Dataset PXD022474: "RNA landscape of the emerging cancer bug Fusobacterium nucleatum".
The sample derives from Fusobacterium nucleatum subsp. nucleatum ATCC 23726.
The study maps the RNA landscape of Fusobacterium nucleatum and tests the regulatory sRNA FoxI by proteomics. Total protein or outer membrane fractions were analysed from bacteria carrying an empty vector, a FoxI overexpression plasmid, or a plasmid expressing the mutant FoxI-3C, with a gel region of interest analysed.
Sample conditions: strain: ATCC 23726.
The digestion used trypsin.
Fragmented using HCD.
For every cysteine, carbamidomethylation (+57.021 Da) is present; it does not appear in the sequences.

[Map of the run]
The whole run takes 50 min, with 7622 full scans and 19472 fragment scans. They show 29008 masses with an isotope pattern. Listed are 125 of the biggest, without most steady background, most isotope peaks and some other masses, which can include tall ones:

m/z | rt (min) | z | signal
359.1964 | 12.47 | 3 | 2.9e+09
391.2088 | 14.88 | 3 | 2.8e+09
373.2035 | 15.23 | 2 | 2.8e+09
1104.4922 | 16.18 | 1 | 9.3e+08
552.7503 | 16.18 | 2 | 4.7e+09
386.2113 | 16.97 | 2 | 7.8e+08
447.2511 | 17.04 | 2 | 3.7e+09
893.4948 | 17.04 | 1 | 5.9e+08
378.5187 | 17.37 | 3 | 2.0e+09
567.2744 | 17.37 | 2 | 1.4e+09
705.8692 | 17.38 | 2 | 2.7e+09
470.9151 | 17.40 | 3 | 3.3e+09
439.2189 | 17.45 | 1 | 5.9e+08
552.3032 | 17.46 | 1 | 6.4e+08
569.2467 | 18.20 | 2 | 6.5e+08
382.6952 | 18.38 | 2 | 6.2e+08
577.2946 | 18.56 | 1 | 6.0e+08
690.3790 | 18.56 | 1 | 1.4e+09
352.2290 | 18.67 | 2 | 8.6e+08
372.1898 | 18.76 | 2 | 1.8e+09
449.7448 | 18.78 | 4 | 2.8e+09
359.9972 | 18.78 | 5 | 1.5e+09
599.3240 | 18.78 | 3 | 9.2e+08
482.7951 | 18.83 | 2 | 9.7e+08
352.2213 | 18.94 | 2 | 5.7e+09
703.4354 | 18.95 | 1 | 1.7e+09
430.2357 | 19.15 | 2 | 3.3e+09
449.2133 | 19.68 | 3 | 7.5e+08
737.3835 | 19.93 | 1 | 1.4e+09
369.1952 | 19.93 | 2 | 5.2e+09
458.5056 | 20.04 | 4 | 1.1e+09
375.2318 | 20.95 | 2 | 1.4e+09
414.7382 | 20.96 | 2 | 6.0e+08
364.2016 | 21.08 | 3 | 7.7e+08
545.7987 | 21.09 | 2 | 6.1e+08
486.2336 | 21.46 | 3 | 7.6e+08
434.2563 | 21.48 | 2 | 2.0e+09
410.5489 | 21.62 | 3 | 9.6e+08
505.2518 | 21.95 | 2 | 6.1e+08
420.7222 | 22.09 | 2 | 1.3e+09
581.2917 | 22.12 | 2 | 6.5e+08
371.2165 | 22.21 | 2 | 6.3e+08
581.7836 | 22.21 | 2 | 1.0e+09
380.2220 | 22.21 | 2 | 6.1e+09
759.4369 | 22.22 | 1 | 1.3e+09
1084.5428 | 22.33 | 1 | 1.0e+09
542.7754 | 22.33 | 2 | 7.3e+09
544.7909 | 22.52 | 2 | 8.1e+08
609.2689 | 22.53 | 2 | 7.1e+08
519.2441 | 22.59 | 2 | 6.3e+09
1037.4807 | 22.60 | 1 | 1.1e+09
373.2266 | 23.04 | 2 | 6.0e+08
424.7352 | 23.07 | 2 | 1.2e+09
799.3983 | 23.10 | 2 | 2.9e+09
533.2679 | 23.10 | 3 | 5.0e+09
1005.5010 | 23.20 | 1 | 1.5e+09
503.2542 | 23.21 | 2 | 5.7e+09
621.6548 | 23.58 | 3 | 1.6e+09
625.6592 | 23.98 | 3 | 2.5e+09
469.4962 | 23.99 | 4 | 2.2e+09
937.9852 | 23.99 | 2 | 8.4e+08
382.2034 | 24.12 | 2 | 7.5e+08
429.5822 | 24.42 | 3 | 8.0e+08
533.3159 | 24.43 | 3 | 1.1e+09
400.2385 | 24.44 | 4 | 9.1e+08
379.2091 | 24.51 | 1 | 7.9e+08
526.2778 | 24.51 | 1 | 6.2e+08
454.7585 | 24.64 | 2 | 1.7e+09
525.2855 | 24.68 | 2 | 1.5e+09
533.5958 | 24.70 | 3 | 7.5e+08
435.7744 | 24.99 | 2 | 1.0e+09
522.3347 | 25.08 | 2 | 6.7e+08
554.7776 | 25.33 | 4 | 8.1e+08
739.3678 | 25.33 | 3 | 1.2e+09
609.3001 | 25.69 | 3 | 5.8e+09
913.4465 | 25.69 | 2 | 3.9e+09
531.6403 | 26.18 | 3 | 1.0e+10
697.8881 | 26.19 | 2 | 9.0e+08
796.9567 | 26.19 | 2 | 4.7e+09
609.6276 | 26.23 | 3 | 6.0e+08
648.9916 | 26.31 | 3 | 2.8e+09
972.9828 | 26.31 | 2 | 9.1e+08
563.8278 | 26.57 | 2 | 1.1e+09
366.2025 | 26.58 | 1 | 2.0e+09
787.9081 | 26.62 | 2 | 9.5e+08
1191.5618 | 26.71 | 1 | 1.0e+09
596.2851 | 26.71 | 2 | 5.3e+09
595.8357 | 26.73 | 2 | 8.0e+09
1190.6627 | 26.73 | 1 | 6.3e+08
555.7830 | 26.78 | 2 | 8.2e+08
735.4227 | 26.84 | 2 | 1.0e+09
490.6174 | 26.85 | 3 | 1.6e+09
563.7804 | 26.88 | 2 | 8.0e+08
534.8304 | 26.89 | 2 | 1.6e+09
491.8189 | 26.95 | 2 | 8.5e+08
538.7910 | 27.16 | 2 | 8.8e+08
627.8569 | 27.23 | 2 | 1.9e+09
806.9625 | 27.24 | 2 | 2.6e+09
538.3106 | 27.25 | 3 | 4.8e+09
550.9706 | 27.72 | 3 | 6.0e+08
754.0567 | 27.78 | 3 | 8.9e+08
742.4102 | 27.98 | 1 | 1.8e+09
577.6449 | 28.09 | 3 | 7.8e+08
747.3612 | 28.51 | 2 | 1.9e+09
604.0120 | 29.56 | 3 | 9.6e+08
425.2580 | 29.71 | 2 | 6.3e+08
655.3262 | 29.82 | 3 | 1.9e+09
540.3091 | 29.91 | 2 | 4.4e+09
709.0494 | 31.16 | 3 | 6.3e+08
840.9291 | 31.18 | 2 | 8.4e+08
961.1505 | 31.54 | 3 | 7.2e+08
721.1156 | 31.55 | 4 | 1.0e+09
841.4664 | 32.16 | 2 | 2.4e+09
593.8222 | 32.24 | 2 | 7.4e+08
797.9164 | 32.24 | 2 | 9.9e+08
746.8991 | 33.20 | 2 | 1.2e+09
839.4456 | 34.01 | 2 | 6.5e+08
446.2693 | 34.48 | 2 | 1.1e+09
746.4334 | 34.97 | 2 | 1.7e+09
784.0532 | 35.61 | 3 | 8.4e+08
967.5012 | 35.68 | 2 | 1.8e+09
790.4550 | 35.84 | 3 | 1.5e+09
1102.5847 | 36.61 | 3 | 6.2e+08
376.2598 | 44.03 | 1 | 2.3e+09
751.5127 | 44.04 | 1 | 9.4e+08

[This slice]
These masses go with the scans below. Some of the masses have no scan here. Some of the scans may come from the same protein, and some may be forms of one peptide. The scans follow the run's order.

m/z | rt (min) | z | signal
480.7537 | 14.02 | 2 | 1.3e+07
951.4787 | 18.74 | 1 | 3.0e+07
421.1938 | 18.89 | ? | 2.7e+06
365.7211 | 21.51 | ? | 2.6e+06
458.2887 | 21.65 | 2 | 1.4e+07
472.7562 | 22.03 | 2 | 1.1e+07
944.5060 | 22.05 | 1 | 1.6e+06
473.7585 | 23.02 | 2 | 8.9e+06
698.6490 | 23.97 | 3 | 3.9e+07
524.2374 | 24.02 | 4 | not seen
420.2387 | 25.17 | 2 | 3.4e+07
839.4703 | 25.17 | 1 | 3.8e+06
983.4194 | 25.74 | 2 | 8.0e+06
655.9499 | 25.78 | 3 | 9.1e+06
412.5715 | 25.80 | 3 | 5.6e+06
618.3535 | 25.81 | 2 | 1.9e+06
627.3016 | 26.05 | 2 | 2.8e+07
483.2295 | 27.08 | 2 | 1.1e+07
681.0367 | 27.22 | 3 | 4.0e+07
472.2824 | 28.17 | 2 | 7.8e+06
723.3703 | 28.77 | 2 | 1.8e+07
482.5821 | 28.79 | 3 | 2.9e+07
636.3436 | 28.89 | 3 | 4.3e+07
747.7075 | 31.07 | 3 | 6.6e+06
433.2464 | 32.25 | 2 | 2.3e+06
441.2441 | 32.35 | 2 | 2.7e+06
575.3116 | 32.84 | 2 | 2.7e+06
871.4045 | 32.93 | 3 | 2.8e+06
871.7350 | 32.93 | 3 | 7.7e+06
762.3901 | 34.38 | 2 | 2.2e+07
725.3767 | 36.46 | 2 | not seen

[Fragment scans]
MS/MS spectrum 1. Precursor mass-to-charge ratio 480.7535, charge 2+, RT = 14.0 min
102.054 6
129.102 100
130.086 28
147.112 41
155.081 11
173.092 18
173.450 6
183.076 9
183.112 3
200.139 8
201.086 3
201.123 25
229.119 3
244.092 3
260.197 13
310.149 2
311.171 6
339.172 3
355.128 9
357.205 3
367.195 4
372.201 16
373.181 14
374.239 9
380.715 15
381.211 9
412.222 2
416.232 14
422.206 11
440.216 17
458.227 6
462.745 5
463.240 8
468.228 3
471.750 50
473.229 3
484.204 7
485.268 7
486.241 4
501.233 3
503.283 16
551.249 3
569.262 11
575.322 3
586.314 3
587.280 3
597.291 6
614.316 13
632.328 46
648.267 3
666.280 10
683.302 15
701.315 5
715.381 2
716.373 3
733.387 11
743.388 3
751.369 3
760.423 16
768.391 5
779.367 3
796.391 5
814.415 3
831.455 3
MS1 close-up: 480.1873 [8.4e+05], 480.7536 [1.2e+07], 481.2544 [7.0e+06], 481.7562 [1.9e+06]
Peptide matches:
1. EAKEENLK: 99%
Assignments:
102.054 → a1+
129.102 → y1-H2O+
130.086 → y1-NH3+
147.112 → y1+
173.092 → a2+
183.076 → b2-H2O+
200.139 → internal-AK
201.086 → b2+
244.092 → internal-EN
260.197 → y2+
311.171 → b3-H2O+
372.201 → y6-NH3++
374.239 → y3+
380.715 → y6++
416.232 → y7++
440.216 → b4-H2O+
458.227 → b4+
471.750 → prec-H2O++
485.268 → y4-H2O+
501.233 → internal-KEEN
503.283 → y4+
569.262 → b5-H2O+
614.316 → y5-H2O+
632.328 → y5+
683.302 → b6-H2O+
701.315 → b6+
743.388 → y6-NH3+
760.423 → y6+
796.391 → b7-H2O+
831.455 → y7+

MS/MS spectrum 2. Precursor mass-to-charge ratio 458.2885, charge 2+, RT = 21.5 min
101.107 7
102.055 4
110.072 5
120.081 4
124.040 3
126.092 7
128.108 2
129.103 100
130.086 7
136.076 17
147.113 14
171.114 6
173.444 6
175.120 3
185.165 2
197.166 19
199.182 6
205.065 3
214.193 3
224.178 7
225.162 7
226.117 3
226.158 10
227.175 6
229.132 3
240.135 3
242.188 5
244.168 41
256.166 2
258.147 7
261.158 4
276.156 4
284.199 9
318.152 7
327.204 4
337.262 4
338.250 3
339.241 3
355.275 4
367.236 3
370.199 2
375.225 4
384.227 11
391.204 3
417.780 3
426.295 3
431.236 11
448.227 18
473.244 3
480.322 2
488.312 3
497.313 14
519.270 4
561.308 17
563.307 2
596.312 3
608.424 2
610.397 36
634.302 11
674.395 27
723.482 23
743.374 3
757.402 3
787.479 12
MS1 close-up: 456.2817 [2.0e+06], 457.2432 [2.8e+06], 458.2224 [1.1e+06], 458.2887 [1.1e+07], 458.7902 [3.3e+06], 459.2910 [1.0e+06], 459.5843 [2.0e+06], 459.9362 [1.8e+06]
Peptide matches:
1. KLLIGM[Oxidation]PK: 99%
Assignments:
101.107 → a1+
129.103 → y1-H2O+
130.086 → y1-NH3+
147.113 → y1+
214.193 → a2+
224.178 → b2-H2O+
225.162 → b2-NH3+
226.158 → y2-H2O+
242.188 → b2+
244.168 → y2+
284.199 → internal-LIG
318.152 → internal-IGM[Oxidation]
327.204 → y3-CH4SO+
337.262 → b3-H2O+
338.250 → b3-NH3+
355.275 → b3+
384.227 → y4-CH4SO+
391.204 → y3+
426.295 → prec-CH4SO++
431.236 → internal-LIGM[Oxidation]
448.227 → y4+
497.313 → y5-CH4SO+
561.308 → y5+
610.397 → y6-CH4SO+
674.395 → y6+
723.482 → y7-CH4SO+
787.479 → y7+

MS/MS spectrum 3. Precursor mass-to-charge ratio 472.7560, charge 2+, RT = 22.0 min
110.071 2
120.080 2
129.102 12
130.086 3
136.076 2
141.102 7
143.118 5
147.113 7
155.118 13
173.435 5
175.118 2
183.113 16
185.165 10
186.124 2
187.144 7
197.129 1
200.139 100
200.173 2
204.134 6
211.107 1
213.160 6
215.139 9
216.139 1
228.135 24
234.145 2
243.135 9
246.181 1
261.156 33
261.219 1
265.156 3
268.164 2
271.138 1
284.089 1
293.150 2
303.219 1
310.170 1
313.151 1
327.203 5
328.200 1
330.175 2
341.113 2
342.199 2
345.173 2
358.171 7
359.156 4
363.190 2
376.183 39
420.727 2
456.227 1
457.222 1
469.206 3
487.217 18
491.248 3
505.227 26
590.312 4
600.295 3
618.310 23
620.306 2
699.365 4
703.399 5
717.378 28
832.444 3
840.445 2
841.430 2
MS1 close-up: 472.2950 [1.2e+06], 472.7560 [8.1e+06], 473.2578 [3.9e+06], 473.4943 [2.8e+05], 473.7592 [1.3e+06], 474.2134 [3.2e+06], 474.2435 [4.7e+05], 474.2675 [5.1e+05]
Peptide matches:
1. NIVIEN[Deamidated]GGK: 99%
Assignments:
129.102 → y1-H2O+
130.086 → y1-NH3+
147.113 → y1+
185.165 → internal-IV-CO
186.124 → y2-H2O+
200.139 → a2+
204.134 → y2+
211.107 → b2-NH3+
213.160 → internal-IV
215.139 → internal-IE-CO
228.135 → b2+
243.135 → internal-IE
261.156 → y3+
327.203 → b3+
358.171 → y4-H2O+
359.156 → y4-NH3+
376.183 → y4+
487.217 → y5-H2O+
505.227 → y5+
600.295 → y6-H2O+
618.310 → y6+
699.365 → y7-H2O+
717.378 → y7+

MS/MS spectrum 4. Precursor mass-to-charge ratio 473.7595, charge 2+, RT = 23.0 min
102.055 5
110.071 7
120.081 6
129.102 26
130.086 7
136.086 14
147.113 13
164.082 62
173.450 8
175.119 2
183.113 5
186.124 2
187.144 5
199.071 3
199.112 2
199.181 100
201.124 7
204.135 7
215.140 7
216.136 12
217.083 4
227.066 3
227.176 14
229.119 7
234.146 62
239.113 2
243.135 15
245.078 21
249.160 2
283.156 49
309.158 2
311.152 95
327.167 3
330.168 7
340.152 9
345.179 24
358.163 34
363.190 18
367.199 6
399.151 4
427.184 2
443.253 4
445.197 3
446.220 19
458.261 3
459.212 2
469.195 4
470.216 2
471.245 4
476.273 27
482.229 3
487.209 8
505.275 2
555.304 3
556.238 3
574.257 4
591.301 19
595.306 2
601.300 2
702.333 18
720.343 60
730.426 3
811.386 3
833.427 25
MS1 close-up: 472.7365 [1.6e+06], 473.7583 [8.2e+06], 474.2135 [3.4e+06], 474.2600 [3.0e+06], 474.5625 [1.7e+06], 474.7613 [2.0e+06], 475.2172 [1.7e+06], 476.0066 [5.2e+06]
Peptide matches:
1. IIEDLESK: 99%
Assignments:
102.055 → imm(E)
129.102 → y1-H2O+
130.086 → y1-NH3+
147.113 → y1+
199.071 → internal-ES-H2O
199.181 → a2+
201.124 → internal-DL-CO
215.140 → internal-IE-CO
216.136 → y2-H2O+
217.083 → internal-ES
227.066 → internal-ED-H2O
227.176 → b2+
229.119 → internal-DL
234.146 → y2+
243.135 → internal-IE
245.078 → internal-ED
330.168 → internal-LES
340.152 → internal-IED-H2O
345.179 → y3-H2O+
358.163 → internal-IED
363.190 → y3+
443.253 → a4+
445.197 → internal-DLES
458.261 → y4-H2O+
471.245 → b4+
476.273 → y4+
591.301 → y5+
702.333 → y6-H2O+
720.343 → y6+
833.427 → y7+

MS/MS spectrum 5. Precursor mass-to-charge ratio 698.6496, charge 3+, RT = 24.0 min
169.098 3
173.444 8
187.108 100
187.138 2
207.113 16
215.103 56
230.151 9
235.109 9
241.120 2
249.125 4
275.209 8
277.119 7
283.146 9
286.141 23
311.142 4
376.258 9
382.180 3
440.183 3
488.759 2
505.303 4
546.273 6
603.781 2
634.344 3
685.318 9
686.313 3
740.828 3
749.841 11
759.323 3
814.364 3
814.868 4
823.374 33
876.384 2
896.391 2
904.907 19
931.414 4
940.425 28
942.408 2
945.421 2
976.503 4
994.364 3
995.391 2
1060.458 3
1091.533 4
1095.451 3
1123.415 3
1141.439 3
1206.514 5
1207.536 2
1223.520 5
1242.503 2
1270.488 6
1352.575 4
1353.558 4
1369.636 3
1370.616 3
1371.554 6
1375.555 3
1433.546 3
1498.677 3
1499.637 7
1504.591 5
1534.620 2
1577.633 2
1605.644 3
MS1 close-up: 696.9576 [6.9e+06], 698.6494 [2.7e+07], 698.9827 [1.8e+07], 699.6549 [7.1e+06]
Peptide matches:
1. DVAYFEYDDRGEEETKK: 99%
Assignments:
187.108 → a2+
207.113 → internal-AY-CO
215.103 → b2+
230.151 → internal-TK
235.109 → internal-AY
249.125 → internal-FE-CO
275.209 → y2+
277.119 → internal-FE
283.146 → internal-YF-CO
286.141 → b3+
311.142 → internal-YF
376.258 → y3+
382.180 → internal-AYF
440.183 → internal-YFE
488.759 → y8++
505.303 → y4+
546.273 → y9++
603.781 → y10++
634.344 → y5+
685.318 → y11++
740.828 → y12-H2O++
749.841 → y12++
814.364 → y13-H2O++
814.868 → y13-NH3++
823.374 → y13++
896.391 → y14-NH3++
904.907 → y14++
931.414 → y15-H2O++
940.425 → y15++
976.503 → y8+
1091.533 → y9+
1369.636 → y11+
1498.677 → y12+

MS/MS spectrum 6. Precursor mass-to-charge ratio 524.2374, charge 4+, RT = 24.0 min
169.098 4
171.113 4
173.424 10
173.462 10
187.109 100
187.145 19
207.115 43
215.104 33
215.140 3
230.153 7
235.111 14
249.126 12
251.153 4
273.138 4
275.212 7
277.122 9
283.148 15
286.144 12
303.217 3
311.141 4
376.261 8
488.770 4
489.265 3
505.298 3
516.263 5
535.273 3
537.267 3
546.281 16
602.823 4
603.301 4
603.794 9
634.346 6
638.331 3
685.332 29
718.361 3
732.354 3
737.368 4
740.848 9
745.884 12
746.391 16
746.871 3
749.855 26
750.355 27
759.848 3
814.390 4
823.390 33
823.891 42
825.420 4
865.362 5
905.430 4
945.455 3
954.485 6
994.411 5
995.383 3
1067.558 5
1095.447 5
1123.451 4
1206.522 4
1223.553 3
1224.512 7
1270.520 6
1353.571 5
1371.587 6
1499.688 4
The same neutral mass as scan 5, at another charge and at about the same time. Shared peaks include scan 5's y4+, y5+, y8++, y9++, y10++, y11++, y12++ and y13++.
Peptide matches:
1. DVAYFEYDDRGEEETKK: 99%
Assignments:
187.109 → a2+
215.104 → b2+
275.212 → y2+
286.144 → b3+
376.261 → y3+
488.770 → y8++
505.298 → y4+
537.267 → y9-H2O++
546.281 → y9++
603.794 → y10++
634.346 → y5+
685.332 → y11++
740.848 → y12-H2O++
749.855 → y12++
750.355 → y12++ isotope
814.390 → y13-H2O++
823.390 → y13++
823.891 → y13++ isotope

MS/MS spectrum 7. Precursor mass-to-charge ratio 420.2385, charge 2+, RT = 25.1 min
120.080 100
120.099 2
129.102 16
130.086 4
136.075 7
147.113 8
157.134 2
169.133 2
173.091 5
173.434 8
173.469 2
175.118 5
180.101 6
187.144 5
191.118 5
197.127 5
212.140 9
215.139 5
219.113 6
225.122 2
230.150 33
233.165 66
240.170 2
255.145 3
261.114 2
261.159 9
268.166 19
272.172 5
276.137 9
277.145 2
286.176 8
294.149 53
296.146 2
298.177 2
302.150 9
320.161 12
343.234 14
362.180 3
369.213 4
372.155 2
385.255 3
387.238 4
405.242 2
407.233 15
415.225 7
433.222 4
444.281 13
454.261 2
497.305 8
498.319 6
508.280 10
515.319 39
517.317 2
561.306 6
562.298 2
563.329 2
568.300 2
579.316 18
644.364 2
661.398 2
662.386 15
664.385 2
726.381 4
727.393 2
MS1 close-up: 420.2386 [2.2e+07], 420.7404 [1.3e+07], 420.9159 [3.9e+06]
Peptide matches:
1. LFATIM[Oxidation]K: 99%
Assignments:
120.080 → imm(F)
129.102 → y1-H2O+
130.086 → y1-NH3+
147.113 → y1+
173.091 → internal-AT
187.144 → internal-TI-CO
191.118 → internal-FA-CO
197.127 → internal-TI-H2O
215.139 → internal-TI
219.113 → internal-FA
230.150 → y2-CH4SO+
233.165 → a2+
261.159 → b2+
268.166 → internal-ATI-H2O
276.137 → y2-H2O+
286.176 → internal-ATI
294.149 → y2+
302.150 → internal-FAT-H2O
320.161 → internal-FAT
343.234 → y3-CH4SO+
407.233 → y3+
444.281 → y4-CH4SO+
508.280 → y4+
515.319 → y5-CH4SO+
561.306 → y5-H2O+
562.298 → y5-NH3+
579.316 → y5+
662.386 → y6-CH4SO+
726.381 → y6+

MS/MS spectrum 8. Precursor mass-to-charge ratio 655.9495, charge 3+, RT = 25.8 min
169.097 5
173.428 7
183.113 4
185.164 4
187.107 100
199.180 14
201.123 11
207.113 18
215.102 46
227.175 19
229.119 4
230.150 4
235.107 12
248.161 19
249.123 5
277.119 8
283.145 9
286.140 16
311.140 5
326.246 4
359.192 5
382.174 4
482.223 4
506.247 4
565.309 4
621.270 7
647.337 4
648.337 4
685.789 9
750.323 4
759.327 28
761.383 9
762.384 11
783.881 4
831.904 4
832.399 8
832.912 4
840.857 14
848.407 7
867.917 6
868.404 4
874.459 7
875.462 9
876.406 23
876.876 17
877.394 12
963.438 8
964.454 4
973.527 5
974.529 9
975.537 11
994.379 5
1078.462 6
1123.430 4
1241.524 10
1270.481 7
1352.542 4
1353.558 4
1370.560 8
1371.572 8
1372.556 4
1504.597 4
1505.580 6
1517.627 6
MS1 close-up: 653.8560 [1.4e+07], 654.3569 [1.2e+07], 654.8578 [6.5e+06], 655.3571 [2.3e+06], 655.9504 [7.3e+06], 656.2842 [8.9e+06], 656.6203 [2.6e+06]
Compared with scan 6, the neutral mass is about 128.09 Da lighter. Recurring here: scan 6's b2+ and b3+. Moved by the same mass, divided by the ion's charge: scan 6's y3+ to 248.161 (y2+ here), y5+ to 506.247 (y4+ here), y9++ to 482.223 (y8++ here), y11++ to 621.270 (y10++ here), y13++ to 759.327 (y12++ here).
Peptide matches:
1. DVAYFEYDDRGEEETK: 99%
Assignments:
187.107 → a2+
207.113 → internal-AY-CO
215.102 → b2+
230.150 → y2-H2O+
235.107 → internal-AY
248.161 → y2+
249.123 → internal-FE-CO
277.119 → internal-FE
283.145 → internal-YF-CO
286.140 → b3+
311.140 → internal-YF
359.192 → y3-H2O+
382.174 → internal-AYF
482.223 → y8++
506.247 → y4+
621.270 → y10++
685.789 → y11++
750.323 → y12-H2O++
759.327 → y12++
840.857 → y13++
848.407 → y7+
963.438 → y8+
1078.462 → y9+
1241.524 → y10+
1352.542 → y11-H2O+
1353.558 → y11-NH3+
1370.560 → y11+
1371.572 → y11+ isotope
1517.627 → y12+

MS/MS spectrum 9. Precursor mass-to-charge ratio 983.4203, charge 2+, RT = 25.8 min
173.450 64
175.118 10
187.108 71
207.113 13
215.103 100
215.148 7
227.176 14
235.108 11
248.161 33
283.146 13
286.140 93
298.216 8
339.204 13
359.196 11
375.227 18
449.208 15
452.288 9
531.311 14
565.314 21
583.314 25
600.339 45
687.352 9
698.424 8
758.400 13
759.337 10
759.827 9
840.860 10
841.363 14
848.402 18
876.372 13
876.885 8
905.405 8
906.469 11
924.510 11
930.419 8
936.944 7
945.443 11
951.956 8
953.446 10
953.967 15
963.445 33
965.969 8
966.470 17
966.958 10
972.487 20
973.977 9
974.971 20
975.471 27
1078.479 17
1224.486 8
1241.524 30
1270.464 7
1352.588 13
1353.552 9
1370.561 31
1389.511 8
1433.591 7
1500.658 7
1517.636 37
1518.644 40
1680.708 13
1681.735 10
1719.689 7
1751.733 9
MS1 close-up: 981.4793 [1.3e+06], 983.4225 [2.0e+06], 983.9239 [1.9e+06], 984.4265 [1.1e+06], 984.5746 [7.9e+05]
Same neutral mass as scan 8, in a different charge state and at about the same time. Recurring here: scan 8's y7+, y8+, y9+, y10+, y11+, y12+, y12++ and y13++.
Peptide matches:
1. DVAYFEYDDRGEEETK: 99%
Assignments:
187.108 → a2+
207.113 → internal-AY-CO
215.103 → b2+
235.108 → internal-AY
248.161 → y2+
286.140 → b3+
359.196 → y3-H2O+
449.208 → b4+
759.337 → y12++
840.860 → y13++
841.363 → y13++ isotope
848.402 → y7+
876.372 → y14++
945.443 → y8-H2O+
963.445 → y8+
1078.479 → y9+
1224.486 → y10-NH3+
1241.524 → y10+
1353.552 → y11-NH3+
1370.561 → y11+
1517.636 → y12+
1518.644 → y12+ isotope
1680.708 → y13+
1751.733 → y14+

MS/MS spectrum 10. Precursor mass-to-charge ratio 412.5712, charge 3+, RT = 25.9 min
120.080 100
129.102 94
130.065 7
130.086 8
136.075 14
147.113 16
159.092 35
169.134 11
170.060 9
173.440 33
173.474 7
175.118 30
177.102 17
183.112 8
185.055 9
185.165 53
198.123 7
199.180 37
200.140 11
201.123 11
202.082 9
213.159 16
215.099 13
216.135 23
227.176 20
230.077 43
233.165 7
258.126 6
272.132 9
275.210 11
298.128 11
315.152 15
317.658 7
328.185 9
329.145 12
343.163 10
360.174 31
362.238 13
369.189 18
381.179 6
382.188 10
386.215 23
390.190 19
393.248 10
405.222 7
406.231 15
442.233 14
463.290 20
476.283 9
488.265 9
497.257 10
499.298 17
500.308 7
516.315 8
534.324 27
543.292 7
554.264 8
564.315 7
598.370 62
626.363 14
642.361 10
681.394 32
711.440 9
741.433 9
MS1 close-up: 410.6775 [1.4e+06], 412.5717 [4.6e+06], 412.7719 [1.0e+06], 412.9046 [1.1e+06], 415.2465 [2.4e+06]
Peptide matches:
1. LVDNIFATSKK: 99%
Assignments:
120.080 → imm(F)
129.102 → y1-H2O+
130.086 → y1-NH3+
147.113 → y1+
185.165 → a2+
213.159 → b2+
275.210 → y2+
328.185 → b3+
329.145 → internal-VDN
343.163 → internal-DNI
362.238 → y3+
442.233 → b4+
463.290 → y4+
516.315 → y5-H2O+
534.324 → y5+
681.394 → y6+

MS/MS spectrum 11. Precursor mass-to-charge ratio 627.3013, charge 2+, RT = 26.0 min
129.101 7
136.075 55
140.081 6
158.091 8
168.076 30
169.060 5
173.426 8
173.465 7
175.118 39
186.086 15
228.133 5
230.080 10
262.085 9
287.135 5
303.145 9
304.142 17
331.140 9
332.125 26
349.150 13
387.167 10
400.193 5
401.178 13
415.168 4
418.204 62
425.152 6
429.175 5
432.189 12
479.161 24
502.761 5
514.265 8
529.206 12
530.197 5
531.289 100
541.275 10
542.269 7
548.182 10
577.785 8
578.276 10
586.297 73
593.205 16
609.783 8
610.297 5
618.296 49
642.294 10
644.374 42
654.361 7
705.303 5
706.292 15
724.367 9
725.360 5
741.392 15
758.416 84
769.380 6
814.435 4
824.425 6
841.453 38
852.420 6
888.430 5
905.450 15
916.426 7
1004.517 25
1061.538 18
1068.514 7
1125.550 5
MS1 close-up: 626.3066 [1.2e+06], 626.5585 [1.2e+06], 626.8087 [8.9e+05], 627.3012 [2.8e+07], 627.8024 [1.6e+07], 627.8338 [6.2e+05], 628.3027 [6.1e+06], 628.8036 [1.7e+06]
Peptide matches:
1. QGYM[Oxidation]NLLNER: 99%
Assignments:
136.075 → imm(Y)
158.091 → a2+
168.076 → b2-H2O+
169.060 → b2-NH3+
175.118 → y1+
186.086 → b2+
228.133 → internal-NL
262.085 → internal-M[Oxidation]N
287.135 → y2-NH3+
331.140 → b3-H2O+
332.125 → b3-NH3+
349.150 → b3+
400.193 → y3-H2O+
401.178 → y3-NH3+
418.204 → y3+
425.152 → internal-YM[Oxidation]N
432.189 → b4-CH4SO+
479.161 → b4-NH3+
514.265 → y4-NH3+
531.289 → y4+
593.205 → b5-NH3+
618.296 → prec-H2O++
644.374 → y5+
705.303 → b6-H2O+
706.292 → b6-NH3+
741.392 → y6-NH3+
758.416 → y6+
841.453 → y7-CH4SO+
888.430 → y7-NH3+
905.450 → y7+
1004.517 → y8-CH4SO+
1061.538 → y9-CH4SO+
1068.514 → y8+

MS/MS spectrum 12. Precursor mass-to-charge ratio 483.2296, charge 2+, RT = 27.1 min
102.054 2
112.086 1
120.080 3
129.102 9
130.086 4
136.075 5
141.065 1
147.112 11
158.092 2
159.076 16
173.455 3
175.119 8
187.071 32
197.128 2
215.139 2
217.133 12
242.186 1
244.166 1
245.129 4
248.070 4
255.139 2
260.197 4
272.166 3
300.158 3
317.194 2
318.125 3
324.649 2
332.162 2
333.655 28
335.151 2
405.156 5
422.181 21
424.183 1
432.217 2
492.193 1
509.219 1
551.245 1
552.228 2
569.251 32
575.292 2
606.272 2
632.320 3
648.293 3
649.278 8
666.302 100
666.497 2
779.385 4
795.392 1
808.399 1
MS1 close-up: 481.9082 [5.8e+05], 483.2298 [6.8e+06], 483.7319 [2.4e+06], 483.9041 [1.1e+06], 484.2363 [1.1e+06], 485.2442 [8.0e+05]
Peptide matches:
1. DALPFSCR: 50%
2. DAIPFSCR: 50%
I/L variants: identical fragment masses.
Assignments, assuming the first:
112.086 → imm(R-NH3)
120.080 → imm(F)
158.092 → y1-NH3+
159.076 → a2+
175.119 → y1+
187.071 → b2+
217.133 → internal-PF-CO
245.129 → internal-PF
248.070 → internal-SC
300.158 → b3+
318.125 → y2-NH3+
324.649 → y5-H2O++
332.162 → internal-PFS
333.655 → y5++
335.151 → y2+
405.156 → y3-NH3+
422.181 → y3+
492.193 → internal-PFSC
551.245 → y4-H2O+
552.228 → y4-NH3+
569.251 → y4+
648.293 → y5-H2O+
649.278 → y5-NH3+
666.302 → y5+
779.385 → y6+

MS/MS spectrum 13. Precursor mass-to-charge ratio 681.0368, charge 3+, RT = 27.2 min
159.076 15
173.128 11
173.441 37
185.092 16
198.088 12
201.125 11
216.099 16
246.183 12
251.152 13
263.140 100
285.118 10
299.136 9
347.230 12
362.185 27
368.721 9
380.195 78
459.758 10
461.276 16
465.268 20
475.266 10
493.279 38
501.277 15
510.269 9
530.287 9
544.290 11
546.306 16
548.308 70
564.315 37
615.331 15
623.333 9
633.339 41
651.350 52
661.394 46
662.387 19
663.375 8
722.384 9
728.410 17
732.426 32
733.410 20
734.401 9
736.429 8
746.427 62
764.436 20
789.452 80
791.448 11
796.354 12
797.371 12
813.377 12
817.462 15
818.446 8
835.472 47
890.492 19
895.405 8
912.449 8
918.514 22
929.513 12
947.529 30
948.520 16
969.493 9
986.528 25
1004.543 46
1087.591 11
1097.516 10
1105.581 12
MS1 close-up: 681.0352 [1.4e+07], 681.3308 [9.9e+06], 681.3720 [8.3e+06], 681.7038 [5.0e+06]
Peptide matches:
1. ELHIASIATTGGTGAISNTVK: 99%
Assignments:
159.076 → internal-AS
173.128 → internal-SI-CO
198.088 → internal-NT-H2O
201.125 → internal-SI
216.099 → internal-NT
246.183 → y2+
251.152 → internal-LH
347.230 → y3+
362.185 → b3-H2O+
380.195 → b3+
459.758 → b9-H2O++
461.276 → y4+
475.266 → b4-H2O+
493.279 → b4+
544.290 → y12-H2O++
546.306 → b5-H2O+
548.308 → y5+
564.315 → b5+
633.339 → b6-H2O+
651.350 → b6+
661.394 → y6+
732.426 → y7+
746.427 → b7-H2O+
764.436 → b7+
789.452 → y8+
817.462 → b8-H2O+
835.472 → b8+
890.492 → y9+
918.514 → b9-H2O+
929.513 → y10-H2O+
947.529 → y10+
986.528 → y11-H2O+
1004.543 → y11+
1087.591 → y12-H2O+
1105.581 → y12+

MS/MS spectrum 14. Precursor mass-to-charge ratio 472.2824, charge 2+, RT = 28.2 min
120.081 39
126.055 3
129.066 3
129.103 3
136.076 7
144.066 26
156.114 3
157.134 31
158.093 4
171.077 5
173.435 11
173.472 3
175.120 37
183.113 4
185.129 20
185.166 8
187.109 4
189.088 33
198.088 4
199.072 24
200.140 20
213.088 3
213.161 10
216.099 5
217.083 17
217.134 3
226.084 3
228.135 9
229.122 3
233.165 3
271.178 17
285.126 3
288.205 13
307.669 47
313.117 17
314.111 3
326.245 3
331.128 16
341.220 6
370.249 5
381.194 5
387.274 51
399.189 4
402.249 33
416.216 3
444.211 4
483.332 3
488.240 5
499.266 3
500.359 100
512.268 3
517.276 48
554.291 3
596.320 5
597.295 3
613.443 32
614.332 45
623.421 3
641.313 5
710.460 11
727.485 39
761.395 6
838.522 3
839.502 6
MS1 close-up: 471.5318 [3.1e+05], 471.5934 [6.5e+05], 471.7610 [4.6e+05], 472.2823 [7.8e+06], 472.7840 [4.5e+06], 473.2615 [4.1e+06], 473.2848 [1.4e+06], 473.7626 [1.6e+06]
Peptide matches:
1. DTNIIVIR: 50%
2. DTNLIVIR: 50%
I/L variants: identical fragment masses.
Assignments, assuming the first:
158.093 → y1-NH3+
175.120 → y1+
185.166 → internal-IV-CO
189.088 → a2+
198.088 → internal-TN-H2O
199.072 → b2-H2O+
200.140 → internal-NI-CO
213.161 → internal-IV
216.099 → internal-TN
217.083 → b2+
228.135 → internal-NI
271.178 → y2-NH3+
288.205 → y2+
313.117 → b3-H2O+
326.245 → internal-IIV
331.128 → b3+
341.220 → internal-NII
370.249 → y3-NH3+
387.274 → y3+
416.216 → a4+
444.211 → b4+
483.332 → y4-NH3+
500.359 → y4+
613.443 → y5+
710.460 → y6-NH3+
727.485 → y6+

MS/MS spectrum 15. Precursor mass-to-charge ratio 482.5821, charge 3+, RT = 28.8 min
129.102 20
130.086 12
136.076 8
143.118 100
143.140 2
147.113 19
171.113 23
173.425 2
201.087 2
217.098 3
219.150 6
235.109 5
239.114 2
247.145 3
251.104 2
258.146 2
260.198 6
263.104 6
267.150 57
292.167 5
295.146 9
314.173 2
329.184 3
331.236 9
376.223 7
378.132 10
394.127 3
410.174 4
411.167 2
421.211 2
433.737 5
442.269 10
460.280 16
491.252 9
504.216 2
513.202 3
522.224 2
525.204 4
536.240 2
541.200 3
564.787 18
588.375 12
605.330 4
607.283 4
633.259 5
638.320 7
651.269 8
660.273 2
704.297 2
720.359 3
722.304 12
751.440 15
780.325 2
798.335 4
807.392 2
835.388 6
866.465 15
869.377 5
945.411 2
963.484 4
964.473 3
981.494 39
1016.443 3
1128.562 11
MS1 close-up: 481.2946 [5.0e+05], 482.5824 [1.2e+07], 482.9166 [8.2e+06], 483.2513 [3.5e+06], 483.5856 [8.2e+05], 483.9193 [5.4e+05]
Peptide matches:
1. AVFFDDYKEALK: 99%
Assignments:
129.102 → y1-H2O+
130.086 → y1-NH3+
136.076 → imm(Y)
143.118 → a2+
147.113 → y1+
171.113 → b2+
201.087 → internal-EA
219.150 → internal-VF-CO
235.109 → internal-FD-CO
247.145 → internal-VF
258.146 → internal-KE
260.198 → y2+
263.104 → internal-FD
267.150 → internal-FF-CO
292.167 → internal-YK
295.146 → internal-FF
314.173 → internal-EAL
329.184 → internal-KEA
331.236 → y3+
376.223 → y6++
378.132 → internal-FDD
394.127 → internal-DDY
410.174 → internal-FFD
421.211 → internal-YKE
433.737 → y7++
442.269 → y4-H2O+
460.280 → y4+
491.252 → y8++
522.224 → internal-DDYK
525.204 → internal-FFDD
536.240 → internal-DYKE
564.787 → y9++
588.375 → y5+
638.320 → y10++
751.440 → y6+
866.465 → y7+
963.484 → y8-H2O+
964.473 → y8-NH3+
981.494 → y8+
1128.562 → y9+

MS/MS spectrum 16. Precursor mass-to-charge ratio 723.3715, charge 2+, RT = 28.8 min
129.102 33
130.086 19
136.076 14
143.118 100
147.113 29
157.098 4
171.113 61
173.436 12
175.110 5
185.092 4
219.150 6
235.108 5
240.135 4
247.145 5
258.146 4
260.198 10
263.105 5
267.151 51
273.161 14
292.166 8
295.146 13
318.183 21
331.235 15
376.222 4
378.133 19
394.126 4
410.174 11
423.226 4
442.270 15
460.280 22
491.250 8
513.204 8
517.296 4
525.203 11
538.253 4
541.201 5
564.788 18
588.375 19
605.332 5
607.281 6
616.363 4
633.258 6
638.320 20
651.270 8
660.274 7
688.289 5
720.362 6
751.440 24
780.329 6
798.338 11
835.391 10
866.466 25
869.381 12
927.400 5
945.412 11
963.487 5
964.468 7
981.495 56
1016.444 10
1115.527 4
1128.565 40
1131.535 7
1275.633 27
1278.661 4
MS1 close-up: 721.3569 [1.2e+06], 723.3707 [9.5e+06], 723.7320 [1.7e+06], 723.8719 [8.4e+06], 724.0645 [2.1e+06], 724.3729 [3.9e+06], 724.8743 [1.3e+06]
Same neutral mass as scan 15, in a different charge state and at about the same time. The peaks in common include that scan's y6+, y6++, y7+, y8+, y8++, y9+, y9++ and y10++.
Peptide matches:
1. AVFFDDYKEALK: 99%
Assignments:
129.102 → y1-H2O+
130.086 → y1-NH3+
136.076 → imm(Y)
143.118 → a2+
147.113 → y1+
171.113 → b2+
219.150 → internal-VF-CO
235.108 → internal-FD-CO
240.135 → internal-KE-H2O
247.145 → internal-VF
258.146 → internal-KE
260.198 → y2+
263.105 → internal-FD
267.151 → internal-FF-CO
292.166 → internal-YK
295.146 → internal-FF
318.183 → b3+
331.235 → y3+
376.222 → y6++
378.133 → internal-FDD
394.126 → internal-DDY
410.174 → internal-FFD
442.270 → y4-H2O+
460.280 → y4+
491.250 → y8++
525.203 → internal-FFDD
564.788 → y9++
588.375 → y5+
638.320 → y10++
751.440 → y6+
866.466 → y7+
963.487 → y8-H2O+
964.468 → y8-NH3+
981.495 → y8+
1128.565 → y9+
1275.633 → y10+

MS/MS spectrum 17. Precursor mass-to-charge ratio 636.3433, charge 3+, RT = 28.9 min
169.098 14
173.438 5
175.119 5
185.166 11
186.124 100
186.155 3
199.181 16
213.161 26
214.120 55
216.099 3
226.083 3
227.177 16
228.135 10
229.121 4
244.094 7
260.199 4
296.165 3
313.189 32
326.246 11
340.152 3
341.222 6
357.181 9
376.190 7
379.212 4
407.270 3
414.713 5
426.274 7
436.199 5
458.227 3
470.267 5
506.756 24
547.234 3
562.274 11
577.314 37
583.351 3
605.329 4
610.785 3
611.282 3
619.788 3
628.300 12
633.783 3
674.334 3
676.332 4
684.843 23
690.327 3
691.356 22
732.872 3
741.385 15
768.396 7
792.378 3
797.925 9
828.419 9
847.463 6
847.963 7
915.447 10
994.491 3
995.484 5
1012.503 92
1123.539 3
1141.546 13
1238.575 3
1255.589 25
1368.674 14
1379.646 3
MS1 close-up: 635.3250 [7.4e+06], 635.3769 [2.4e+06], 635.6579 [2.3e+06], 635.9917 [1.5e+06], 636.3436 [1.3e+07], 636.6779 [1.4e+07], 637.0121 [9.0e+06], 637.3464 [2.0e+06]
Peptide matches:
1. NVVLILNEPSHNPTGFR: 35%
2. NVVIILNEPSHNPTGFR: 30%
3. NVVLIINEPSHNPTGFR: 30%
I/L variants: identical fragment masses.
Assignments, assuming the first:
175.119 → y1+
185.166 → internal-VL-CO
186.124 → a2+
199.181 → internal-LI-CO
213.161 → internal-VL
214.120 → b2+
216.099 → internal-NE-CO
226.083 → internal-NE-H2O
227.177 → internal-LI
228.135 → internal-LN
244.094 → internal-NE
296.165 → b3-NH3+
313.189 → b3+
326.246 → internal-VLI
341.222 → internal-ILN
357.181 → internal-LNE
379.212 → y3+
414.713 → y7++
426.274 → b4+
436.199 → internal-PSHN
458.227 → y8++
470.267 → internal-ILNE
506.756 → y9++
562.274 → y10-H2O++
577.314 → y5+
619.788 → y11-NH3++
628.300 → y11++
674.334 → y6-NH3+
676.332 → y12-NH3++
684.843 → y12++
691.356 → y6+
732.872 → y13-NH3++
741.385 → y13++
797.925 → y14++
828.419 → y7+
847.463 → y15++
847.963 → y15++ isotope
915.447 → y8+
994.491 → y9-H2O+
995.484 → y9-NH3+
1012.503 → y9+
1123.539 → y10-H2O+
1141.546 → y10+
1238.575 → y11-NH3+
1255.589 → y11+
1368.674 → y12+

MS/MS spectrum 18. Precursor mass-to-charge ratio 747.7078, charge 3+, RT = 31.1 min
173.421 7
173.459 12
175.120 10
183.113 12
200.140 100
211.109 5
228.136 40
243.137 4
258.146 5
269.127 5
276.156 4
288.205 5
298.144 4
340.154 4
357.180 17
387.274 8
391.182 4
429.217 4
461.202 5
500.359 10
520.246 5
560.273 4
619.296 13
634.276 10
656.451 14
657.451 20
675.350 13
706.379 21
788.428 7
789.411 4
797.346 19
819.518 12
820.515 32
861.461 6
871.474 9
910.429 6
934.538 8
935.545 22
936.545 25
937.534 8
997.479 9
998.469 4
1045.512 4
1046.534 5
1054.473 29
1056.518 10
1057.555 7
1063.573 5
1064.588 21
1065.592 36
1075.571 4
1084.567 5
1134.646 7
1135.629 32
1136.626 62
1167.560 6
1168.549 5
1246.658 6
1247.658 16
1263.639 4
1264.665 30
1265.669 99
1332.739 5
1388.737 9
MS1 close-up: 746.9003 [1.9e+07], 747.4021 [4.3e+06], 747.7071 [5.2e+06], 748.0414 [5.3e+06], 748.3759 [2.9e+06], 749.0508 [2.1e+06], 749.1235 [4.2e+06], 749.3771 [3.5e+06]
Peptide matches:
1. FGKENVINATIGSLYNEDEK: 90%
Assignments:
258.146 → y2-H2O+
276.156 → y2+
391.182 → y3+
634.276 → y5+
675.350 → b6+
788.428 → b7+
797.346 → y6+
861.461 → b16++
910.429 → y7+
1054.473 → y9+
1057.555 → b10-NH3+
1167.560 → y10+

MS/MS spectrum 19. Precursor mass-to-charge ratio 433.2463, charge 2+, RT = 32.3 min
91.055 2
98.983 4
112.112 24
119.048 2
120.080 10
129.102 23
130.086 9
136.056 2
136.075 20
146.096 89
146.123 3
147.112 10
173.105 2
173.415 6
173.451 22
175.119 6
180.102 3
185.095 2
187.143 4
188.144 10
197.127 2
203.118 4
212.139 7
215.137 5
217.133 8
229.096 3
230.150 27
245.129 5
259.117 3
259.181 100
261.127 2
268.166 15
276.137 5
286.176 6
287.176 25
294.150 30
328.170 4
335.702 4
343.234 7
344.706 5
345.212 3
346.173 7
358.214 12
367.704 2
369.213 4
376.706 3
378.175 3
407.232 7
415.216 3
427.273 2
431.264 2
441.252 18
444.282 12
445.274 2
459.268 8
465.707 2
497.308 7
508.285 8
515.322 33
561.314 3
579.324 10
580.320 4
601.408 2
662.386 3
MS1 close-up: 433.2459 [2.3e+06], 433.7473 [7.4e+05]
Against scan 7, the neutral mass is about 26.02 Da heavier. The peaks in common include scan 7's y1+, y2+, y3+, y4+ and y5+. Shifted by that mass: that scan's b2+ to 287.176.
Peptide matches:
1. [Delta:H(2)C(2)]-LFATIM[Oxidation]K: 90%
Assignments:
112.112 → a1+
120.080 → imm(F)
129.102 → y1-H2O+
130.086 → y1-NH3+
147.112 → y1+
230.150 → y2-CH4SO+
259.181 → a2+
261.127 → internal-IM[Oxidation]
268.166 → internal-ATI-H2O
276.137 → y2-H2O+
286.176 → internal-ATI
287.176 → b2+
294.150 → y2+
343.234 → y3-CH4SO+
358.214 → b3+
407.232 → y3+
431.264 → a4+
441.252 → b4-H2O+
444.282 → y4-CH4SO+
459.268 → b4+
508.285 → y4+
515.322 → y5-CH4SO+
561.314 → y5-H2O+
579.324 → y5+
662.386 → y6-CH4SO+

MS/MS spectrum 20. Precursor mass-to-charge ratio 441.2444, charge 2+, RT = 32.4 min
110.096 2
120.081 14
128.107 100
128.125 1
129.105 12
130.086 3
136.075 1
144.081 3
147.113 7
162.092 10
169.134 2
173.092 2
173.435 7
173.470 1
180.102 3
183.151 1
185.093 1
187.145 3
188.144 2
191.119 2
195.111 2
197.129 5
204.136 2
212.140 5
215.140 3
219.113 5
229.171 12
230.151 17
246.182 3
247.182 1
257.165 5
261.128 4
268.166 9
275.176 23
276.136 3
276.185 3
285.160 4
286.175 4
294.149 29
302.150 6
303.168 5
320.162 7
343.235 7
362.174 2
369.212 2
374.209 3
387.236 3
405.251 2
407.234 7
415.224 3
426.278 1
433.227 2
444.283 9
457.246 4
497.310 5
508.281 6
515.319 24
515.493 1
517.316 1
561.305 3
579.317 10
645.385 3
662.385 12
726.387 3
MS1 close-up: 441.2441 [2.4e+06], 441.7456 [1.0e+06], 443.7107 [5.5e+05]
Relative to scan 7, this peptide measures about 42.01 Da heavier. Recurring here: scan 7's y1+, y2+, y3+, y4+, y5+ and y6+. Shifted by that mass: that scan's b2+ to 303.168.
Peptide matches:
1. [Acetyl]-LFATIM[Oxidation]K: 90%
Assignments:
120.081 → imm(F)
128.107 → a1+
130.086 → y1-NH3+
147.113 → y1+
173.092 → internal-AT
187.145 → internal-TI-CO
191.119 → internal-FA-CO
197.129 → internal-TI-H2O
215.140 → internal-TI
219.113 → internal-FA
230.151 → y2-CH4SO+
261.128 → internal-IM[Oxidation]
268.166 → internal-ATI-H2O
275.176 → a2+
285.160 → b2-H2O+
286.175 → internal-ATI
294.149 → y2+
302.150 → internal-FAT-H2O
303.168 → b2+
320.162 → internal-FAT
343.235 → y3-CH4SO+
362.174 → internal-TIM[Oxidation]
374.209 → b3+
407.234 → y3+
444.283 → y4-CH4SO+
457.246 → b4-H2O+
508.281 → y4+
515.319 → y5-CH4SO+
561.305 → y5-H2O+
579.317 → y5+
662.385 → y6-CH4SO+
726.387 → y6+

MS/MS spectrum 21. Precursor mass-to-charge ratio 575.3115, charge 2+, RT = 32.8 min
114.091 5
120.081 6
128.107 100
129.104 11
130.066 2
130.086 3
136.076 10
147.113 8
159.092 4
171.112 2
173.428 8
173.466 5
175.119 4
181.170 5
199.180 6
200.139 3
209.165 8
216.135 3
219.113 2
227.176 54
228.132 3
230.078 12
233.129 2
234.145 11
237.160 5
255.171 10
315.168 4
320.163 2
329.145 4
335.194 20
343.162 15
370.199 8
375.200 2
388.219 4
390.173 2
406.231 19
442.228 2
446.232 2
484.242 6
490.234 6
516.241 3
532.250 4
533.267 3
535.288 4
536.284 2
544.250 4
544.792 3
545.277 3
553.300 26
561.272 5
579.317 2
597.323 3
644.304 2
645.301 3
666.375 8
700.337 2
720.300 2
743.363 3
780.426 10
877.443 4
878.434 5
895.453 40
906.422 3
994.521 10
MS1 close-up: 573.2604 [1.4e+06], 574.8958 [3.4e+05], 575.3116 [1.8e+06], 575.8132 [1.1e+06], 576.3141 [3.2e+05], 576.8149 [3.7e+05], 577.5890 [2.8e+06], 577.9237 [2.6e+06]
Peptide matches:
1. [Acetyl]-LVDNIFATSK: 80%
Assignments:
120.081 → imm(F)
128.107 → a1+
130.086 → y1-NH3+
147.113 → y1+
200.139 → internal-NI-CO
216.135 → y2-H2O+
219.113 → internal-FA
227.176 → a2+
228.132 → internal-NI
230.078 → internal-DN
234.145 → y2+
237.160 → b2-H2O+
255.171 → b2+
320.163 → internal-FAT
329.145 → internal-VDN
335.194 → y3+
343.162 → internal-DNI
370.199 → b3+
375.200 → internal-NIF
388.219 → y4-H2O+
406.231 → y4+
442.228 → internal-VDNI
484.242 → b4+
535.288 → y5-H2O+
553.300 → y5+
579.317 → b5-H2O+
597.323 → b5+
666.375 → y6+
780.426 → y7+
877.443 → y8-H2O+
878.434 → y8-NH3+
895.453 → y8+
994.521 → y9+

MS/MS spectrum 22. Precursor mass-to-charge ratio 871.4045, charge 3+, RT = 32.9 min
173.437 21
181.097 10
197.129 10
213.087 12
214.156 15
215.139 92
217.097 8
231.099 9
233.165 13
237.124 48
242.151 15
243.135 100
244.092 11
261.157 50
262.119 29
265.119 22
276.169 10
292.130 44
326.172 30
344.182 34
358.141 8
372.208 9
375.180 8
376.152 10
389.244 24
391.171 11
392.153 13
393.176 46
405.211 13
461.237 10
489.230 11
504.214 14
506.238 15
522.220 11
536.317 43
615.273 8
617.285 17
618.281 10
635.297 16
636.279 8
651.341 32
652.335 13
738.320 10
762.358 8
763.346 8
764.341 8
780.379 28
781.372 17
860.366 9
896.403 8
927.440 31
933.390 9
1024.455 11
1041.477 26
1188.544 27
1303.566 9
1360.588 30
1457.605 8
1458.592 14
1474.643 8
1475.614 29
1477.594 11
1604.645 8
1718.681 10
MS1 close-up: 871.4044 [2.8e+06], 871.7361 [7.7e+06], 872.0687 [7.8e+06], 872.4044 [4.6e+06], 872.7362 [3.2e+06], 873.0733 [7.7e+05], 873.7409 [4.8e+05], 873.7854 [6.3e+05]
Peptide matches:
1. IETYQLFNENGDFNFEDFKNK: 99%
Assignments:
215.139 → a2+
243.135 → b2+
244.092 → internal-NE
261.157 → y2+
276.169 → internal-FK
326.172 → y5++
344.182 → b3+
389.244 → y3+
393.176 → internal-TYQ
405.211 → internal-YQL
489.230 → b4-H2O+
536.317 → y4+
617.285 → b5-H2O+
618.281 → b5-NH3+
635.297 → b5+
651.341 → y5+
762.358 → y6-H2O+
763.346 → y6-NH3+
780.379 → y6+
927.440 → y7+
1024.455 → y8-NH3+
1041.477 → y8+
1188.544 → y9+
1303.566 → y10+
1360.588 → y11+
1457.605 → y12-NH3+
1474.643 → y12+

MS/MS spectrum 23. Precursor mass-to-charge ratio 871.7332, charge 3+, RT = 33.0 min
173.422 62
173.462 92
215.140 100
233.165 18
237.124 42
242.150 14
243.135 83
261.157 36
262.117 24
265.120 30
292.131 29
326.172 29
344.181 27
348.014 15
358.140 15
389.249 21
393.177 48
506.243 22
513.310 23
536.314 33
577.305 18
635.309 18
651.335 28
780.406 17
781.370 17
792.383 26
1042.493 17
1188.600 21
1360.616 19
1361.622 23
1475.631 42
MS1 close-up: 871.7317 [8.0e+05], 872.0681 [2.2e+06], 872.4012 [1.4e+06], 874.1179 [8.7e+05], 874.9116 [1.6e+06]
Relative to scan 22, the neutral mass is about 0.99 Da heavier. The peaks in common include that scan's b3+, b5+, y2+, y3+, y4+, y5+, y5++ and y11+. Shifted by that mass: that scan's y12+ to 1475.631.
Peptide matches:
1. IETYQLFNEN[Deamidated]GDFNFEDFKNK: 80%
Assignments:
215.140 → a2+
237.124 → internal-TY-CO
242.150 → internal-QL
243.135 → b2+
261.157 → y2+
262.117 → internal-FN
265.120 → internal-TY
292.131 → internal-YQ
326.172 → y5++
344.181 → b3+
389.249 → y3+
393.177 → internal-TYQ
536.314 → y4+
635.309 → b5+
651.335 → y5+
1360.616 → y11+
1361.622 → y11+ isotope
1475.631 → y12+

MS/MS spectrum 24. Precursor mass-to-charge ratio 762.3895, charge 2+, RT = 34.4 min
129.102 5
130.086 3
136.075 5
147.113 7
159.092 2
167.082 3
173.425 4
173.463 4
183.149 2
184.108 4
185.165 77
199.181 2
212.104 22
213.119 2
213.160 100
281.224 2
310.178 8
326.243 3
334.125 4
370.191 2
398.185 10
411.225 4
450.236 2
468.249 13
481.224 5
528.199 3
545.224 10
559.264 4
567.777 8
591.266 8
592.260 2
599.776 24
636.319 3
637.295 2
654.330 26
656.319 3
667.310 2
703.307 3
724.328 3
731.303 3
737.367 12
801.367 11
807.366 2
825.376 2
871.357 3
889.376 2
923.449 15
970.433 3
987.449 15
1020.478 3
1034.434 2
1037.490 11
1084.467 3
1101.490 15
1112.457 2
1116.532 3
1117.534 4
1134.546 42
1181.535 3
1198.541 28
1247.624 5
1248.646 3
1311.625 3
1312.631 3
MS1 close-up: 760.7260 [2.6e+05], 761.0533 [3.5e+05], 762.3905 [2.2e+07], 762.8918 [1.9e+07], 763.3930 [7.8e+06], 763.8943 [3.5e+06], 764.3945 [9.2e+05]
Peptide matches:
1. VLLPNWM[Oxidation]WGTYK: 99%
Assignments:
129.102 → y1-H2O+
130.086 → y1-NH3+
136.075 → imm(Y)
147.113 → y1+
159.092 → imm(W)
184.108 → internal-PN-CO
185.165 → a2+
212.104 → internal-PN
213.160 → b2+
310.178 → y2+
326.243 → b3+
334.125 → internal-WM[Oxidation]
398.185 → internal-PNW
411.225 → y3+
450.236 → y4-H2O+
468.249 → y4+
545.224 → internal-PNWM[Oxidation]
567.777 → y9-CH4SO++
591.266 → y9-NH3++
599.776 → y9++
636.319 → y5-H2O+
637.295 → y5-NH3+
654.330 → y5+
656.319 → y10++
731.303 → internal-PNWM[Oxidation]W
737.367 → y6-CH4SO+
801.367 → y6+
923.449 → y7-CH4SO+
987.449 → y7+
1037.490 → y8-CH4SO+
1084.467 → y8-NH3+
1101.490 → y8+
1134.546 → y9-CH4SO+
1198.541 → y9+
1247.624 → y10-CH4SO+
1311.625 → y10+
1312.631 → y10+ isotope

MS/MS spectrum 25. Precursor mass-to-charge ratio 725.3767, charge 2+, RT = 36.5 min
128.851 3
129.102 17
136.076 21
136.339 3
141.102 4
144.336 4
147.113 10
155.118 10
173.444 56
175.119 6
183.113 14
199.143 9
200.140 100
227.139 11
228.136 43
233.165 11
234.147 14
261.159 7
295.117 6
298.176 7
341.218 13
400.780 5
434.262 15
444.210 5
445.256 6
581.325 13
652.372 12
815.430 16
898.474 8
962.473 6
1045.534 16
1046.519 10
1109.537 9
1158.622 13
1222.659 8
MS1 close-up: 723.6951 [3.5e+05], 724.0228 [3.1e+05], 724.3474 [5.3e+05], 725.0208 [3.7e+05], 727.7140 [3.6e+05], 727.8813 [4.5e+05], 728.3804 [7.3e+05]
Peptide matches:
1. NILFM[Oxidation]YAFSLSK: 99%
Assignments:
129.102 → y1-H2O+
136.076 → imm(Y)
147.113 → y1+
200.140 → a2+
228.136 → b2+
233.165 → internal-LF-CO
234.147 → y2+
261.159 → internal-LF
341.218 → b3+
434.262 → y4+
581.325 → y5+
652.372 → y6+
815.430 → y7+
898.474 → y8-CH4SO+
962.473 → y8+
1045.534 → y9-CH4SO+
1109.537 → y9+
1158.622 → y10-CH4SO+

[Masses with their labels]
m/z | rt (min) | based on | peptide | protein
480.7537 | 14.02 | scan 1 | EAKEENLK | Aminotransferase (D5RC12)
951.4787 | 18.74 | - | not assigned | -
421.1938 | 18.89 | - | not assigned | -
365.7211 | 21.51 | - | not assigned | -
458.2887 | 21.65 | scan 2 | KLLIGM[Oxidation]PK | Aminotransferase (D5RC12)
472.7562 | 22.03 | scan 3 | NIVIEN[Deamidated]GGK | Aminotransferase (D5RC12)
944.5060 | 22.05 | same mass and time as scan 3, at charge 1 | NIVIEN[Deamidated]GGK | Aminotransferase (D5RC12)
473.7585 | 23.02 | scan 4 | IIEDLESK | Aminotransferase (D5RC12)
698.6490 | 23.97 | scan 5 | DVAYFEYDDRGEEETKK | Aminotransferase (D5RC12)
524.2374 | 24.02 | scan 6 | DVAYFEYDDRGEEETKK | Aminotransferase (D5RC12)
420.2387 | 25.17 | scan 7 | LFATIM[Oxidation]K | Aminotransferase (D5RC12)
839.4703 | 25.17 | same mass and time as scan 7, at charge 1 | LFATIM[Oxidation]K | Aminotransferase (D5RC12)
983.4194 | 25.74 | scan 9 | DVAYFEYDDRGEEETK | Aminotransferase (D5RC12)
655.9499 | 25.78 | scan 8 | DVAYFEYDDRGEEETK | Aminotransferase (D5RC12)
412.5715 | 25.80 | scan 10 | LVDNIFATSKK | Aminotransferase (D5RC12)
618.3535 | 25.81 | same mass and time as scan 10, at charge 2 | LVDNIFATSKK | Aminotransferase (D5RC12)
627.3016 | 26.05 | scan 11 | QGYM[Oxidation]NLLNER | Aminotransferase (D5RC12)
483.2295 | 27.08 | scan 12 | DALPFSCR (I or L uncertain) | Aminotransferase (D5RC12)
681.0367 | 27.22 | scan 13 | ELHIASIATTGGTGAISNTVK | Aminotransferase (D5RC12)
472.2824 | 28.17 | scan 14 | DTNIIVIR (I or L uncertain) | Aminotransferase (D5RC12)
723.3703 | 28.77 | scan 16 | AVFFDDYKEALK | Aminotransferase (D5RC12)
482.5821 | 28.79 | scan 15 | AVFFDDYKEALK | Aminotransferase (D5RC12)
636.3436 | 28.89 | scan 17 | NVVLILNEPSHNPTGFR (I or L uncertain) | Aminotransferase (D5RC12)
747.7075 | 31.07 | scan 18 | FGKENVINATIGSLYNEDEK | Aminotransferase (D5RC12)
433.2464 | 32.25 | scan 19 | [Delta:H(2)C(2)]-LFATIM[Oxidation]K | Aminotransferase (D5RC12)
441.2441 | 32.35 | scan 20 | [Acetyl]-LFATIM[Oxidation]K | Aminotransferase (D5RC12)
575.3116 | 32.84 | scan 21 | [Acetyl]-LVDNIFATSK (uncertain) | Aminotransferase (D5RC12), if the peptide is right
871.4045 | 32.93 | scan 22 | IETYQLFNENGDFNFEDFKNK | Aminotransferase (D5RC12)
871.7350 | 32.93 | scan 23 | IETYQLFNEN[Deamidated]GDFNFEDFKNK (uncertain) | Aminotransferase (D5RC12), if the peptide is right
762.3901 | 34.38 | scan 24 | VLLPNWM[Oxidation]WGTYK | Aminotransferase (D5RC12)
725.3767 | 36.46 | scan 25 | NILFM[Oxidation]YAFSLSK | Aminotransferase (D5RC12)

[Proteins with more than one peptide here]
- Scans 1, 2, 3, 4, 5, 6, 7, 8, 9, 10, 11, 12, 13, 14, 15, 16, 17, 18, 19, 20, 22, 24 and 25: 18 peptides of Aminotransferase (HMPREF0397_0747, D5RC12). These scans cover residues 11-21, 29-48, 87-119, 128-169, 179-195, 213-237, 240-259, 286-293, 306-312, 325-334, 341-348 and 369-376 of its 415 residues. Scans 21 and 23 may belong here too.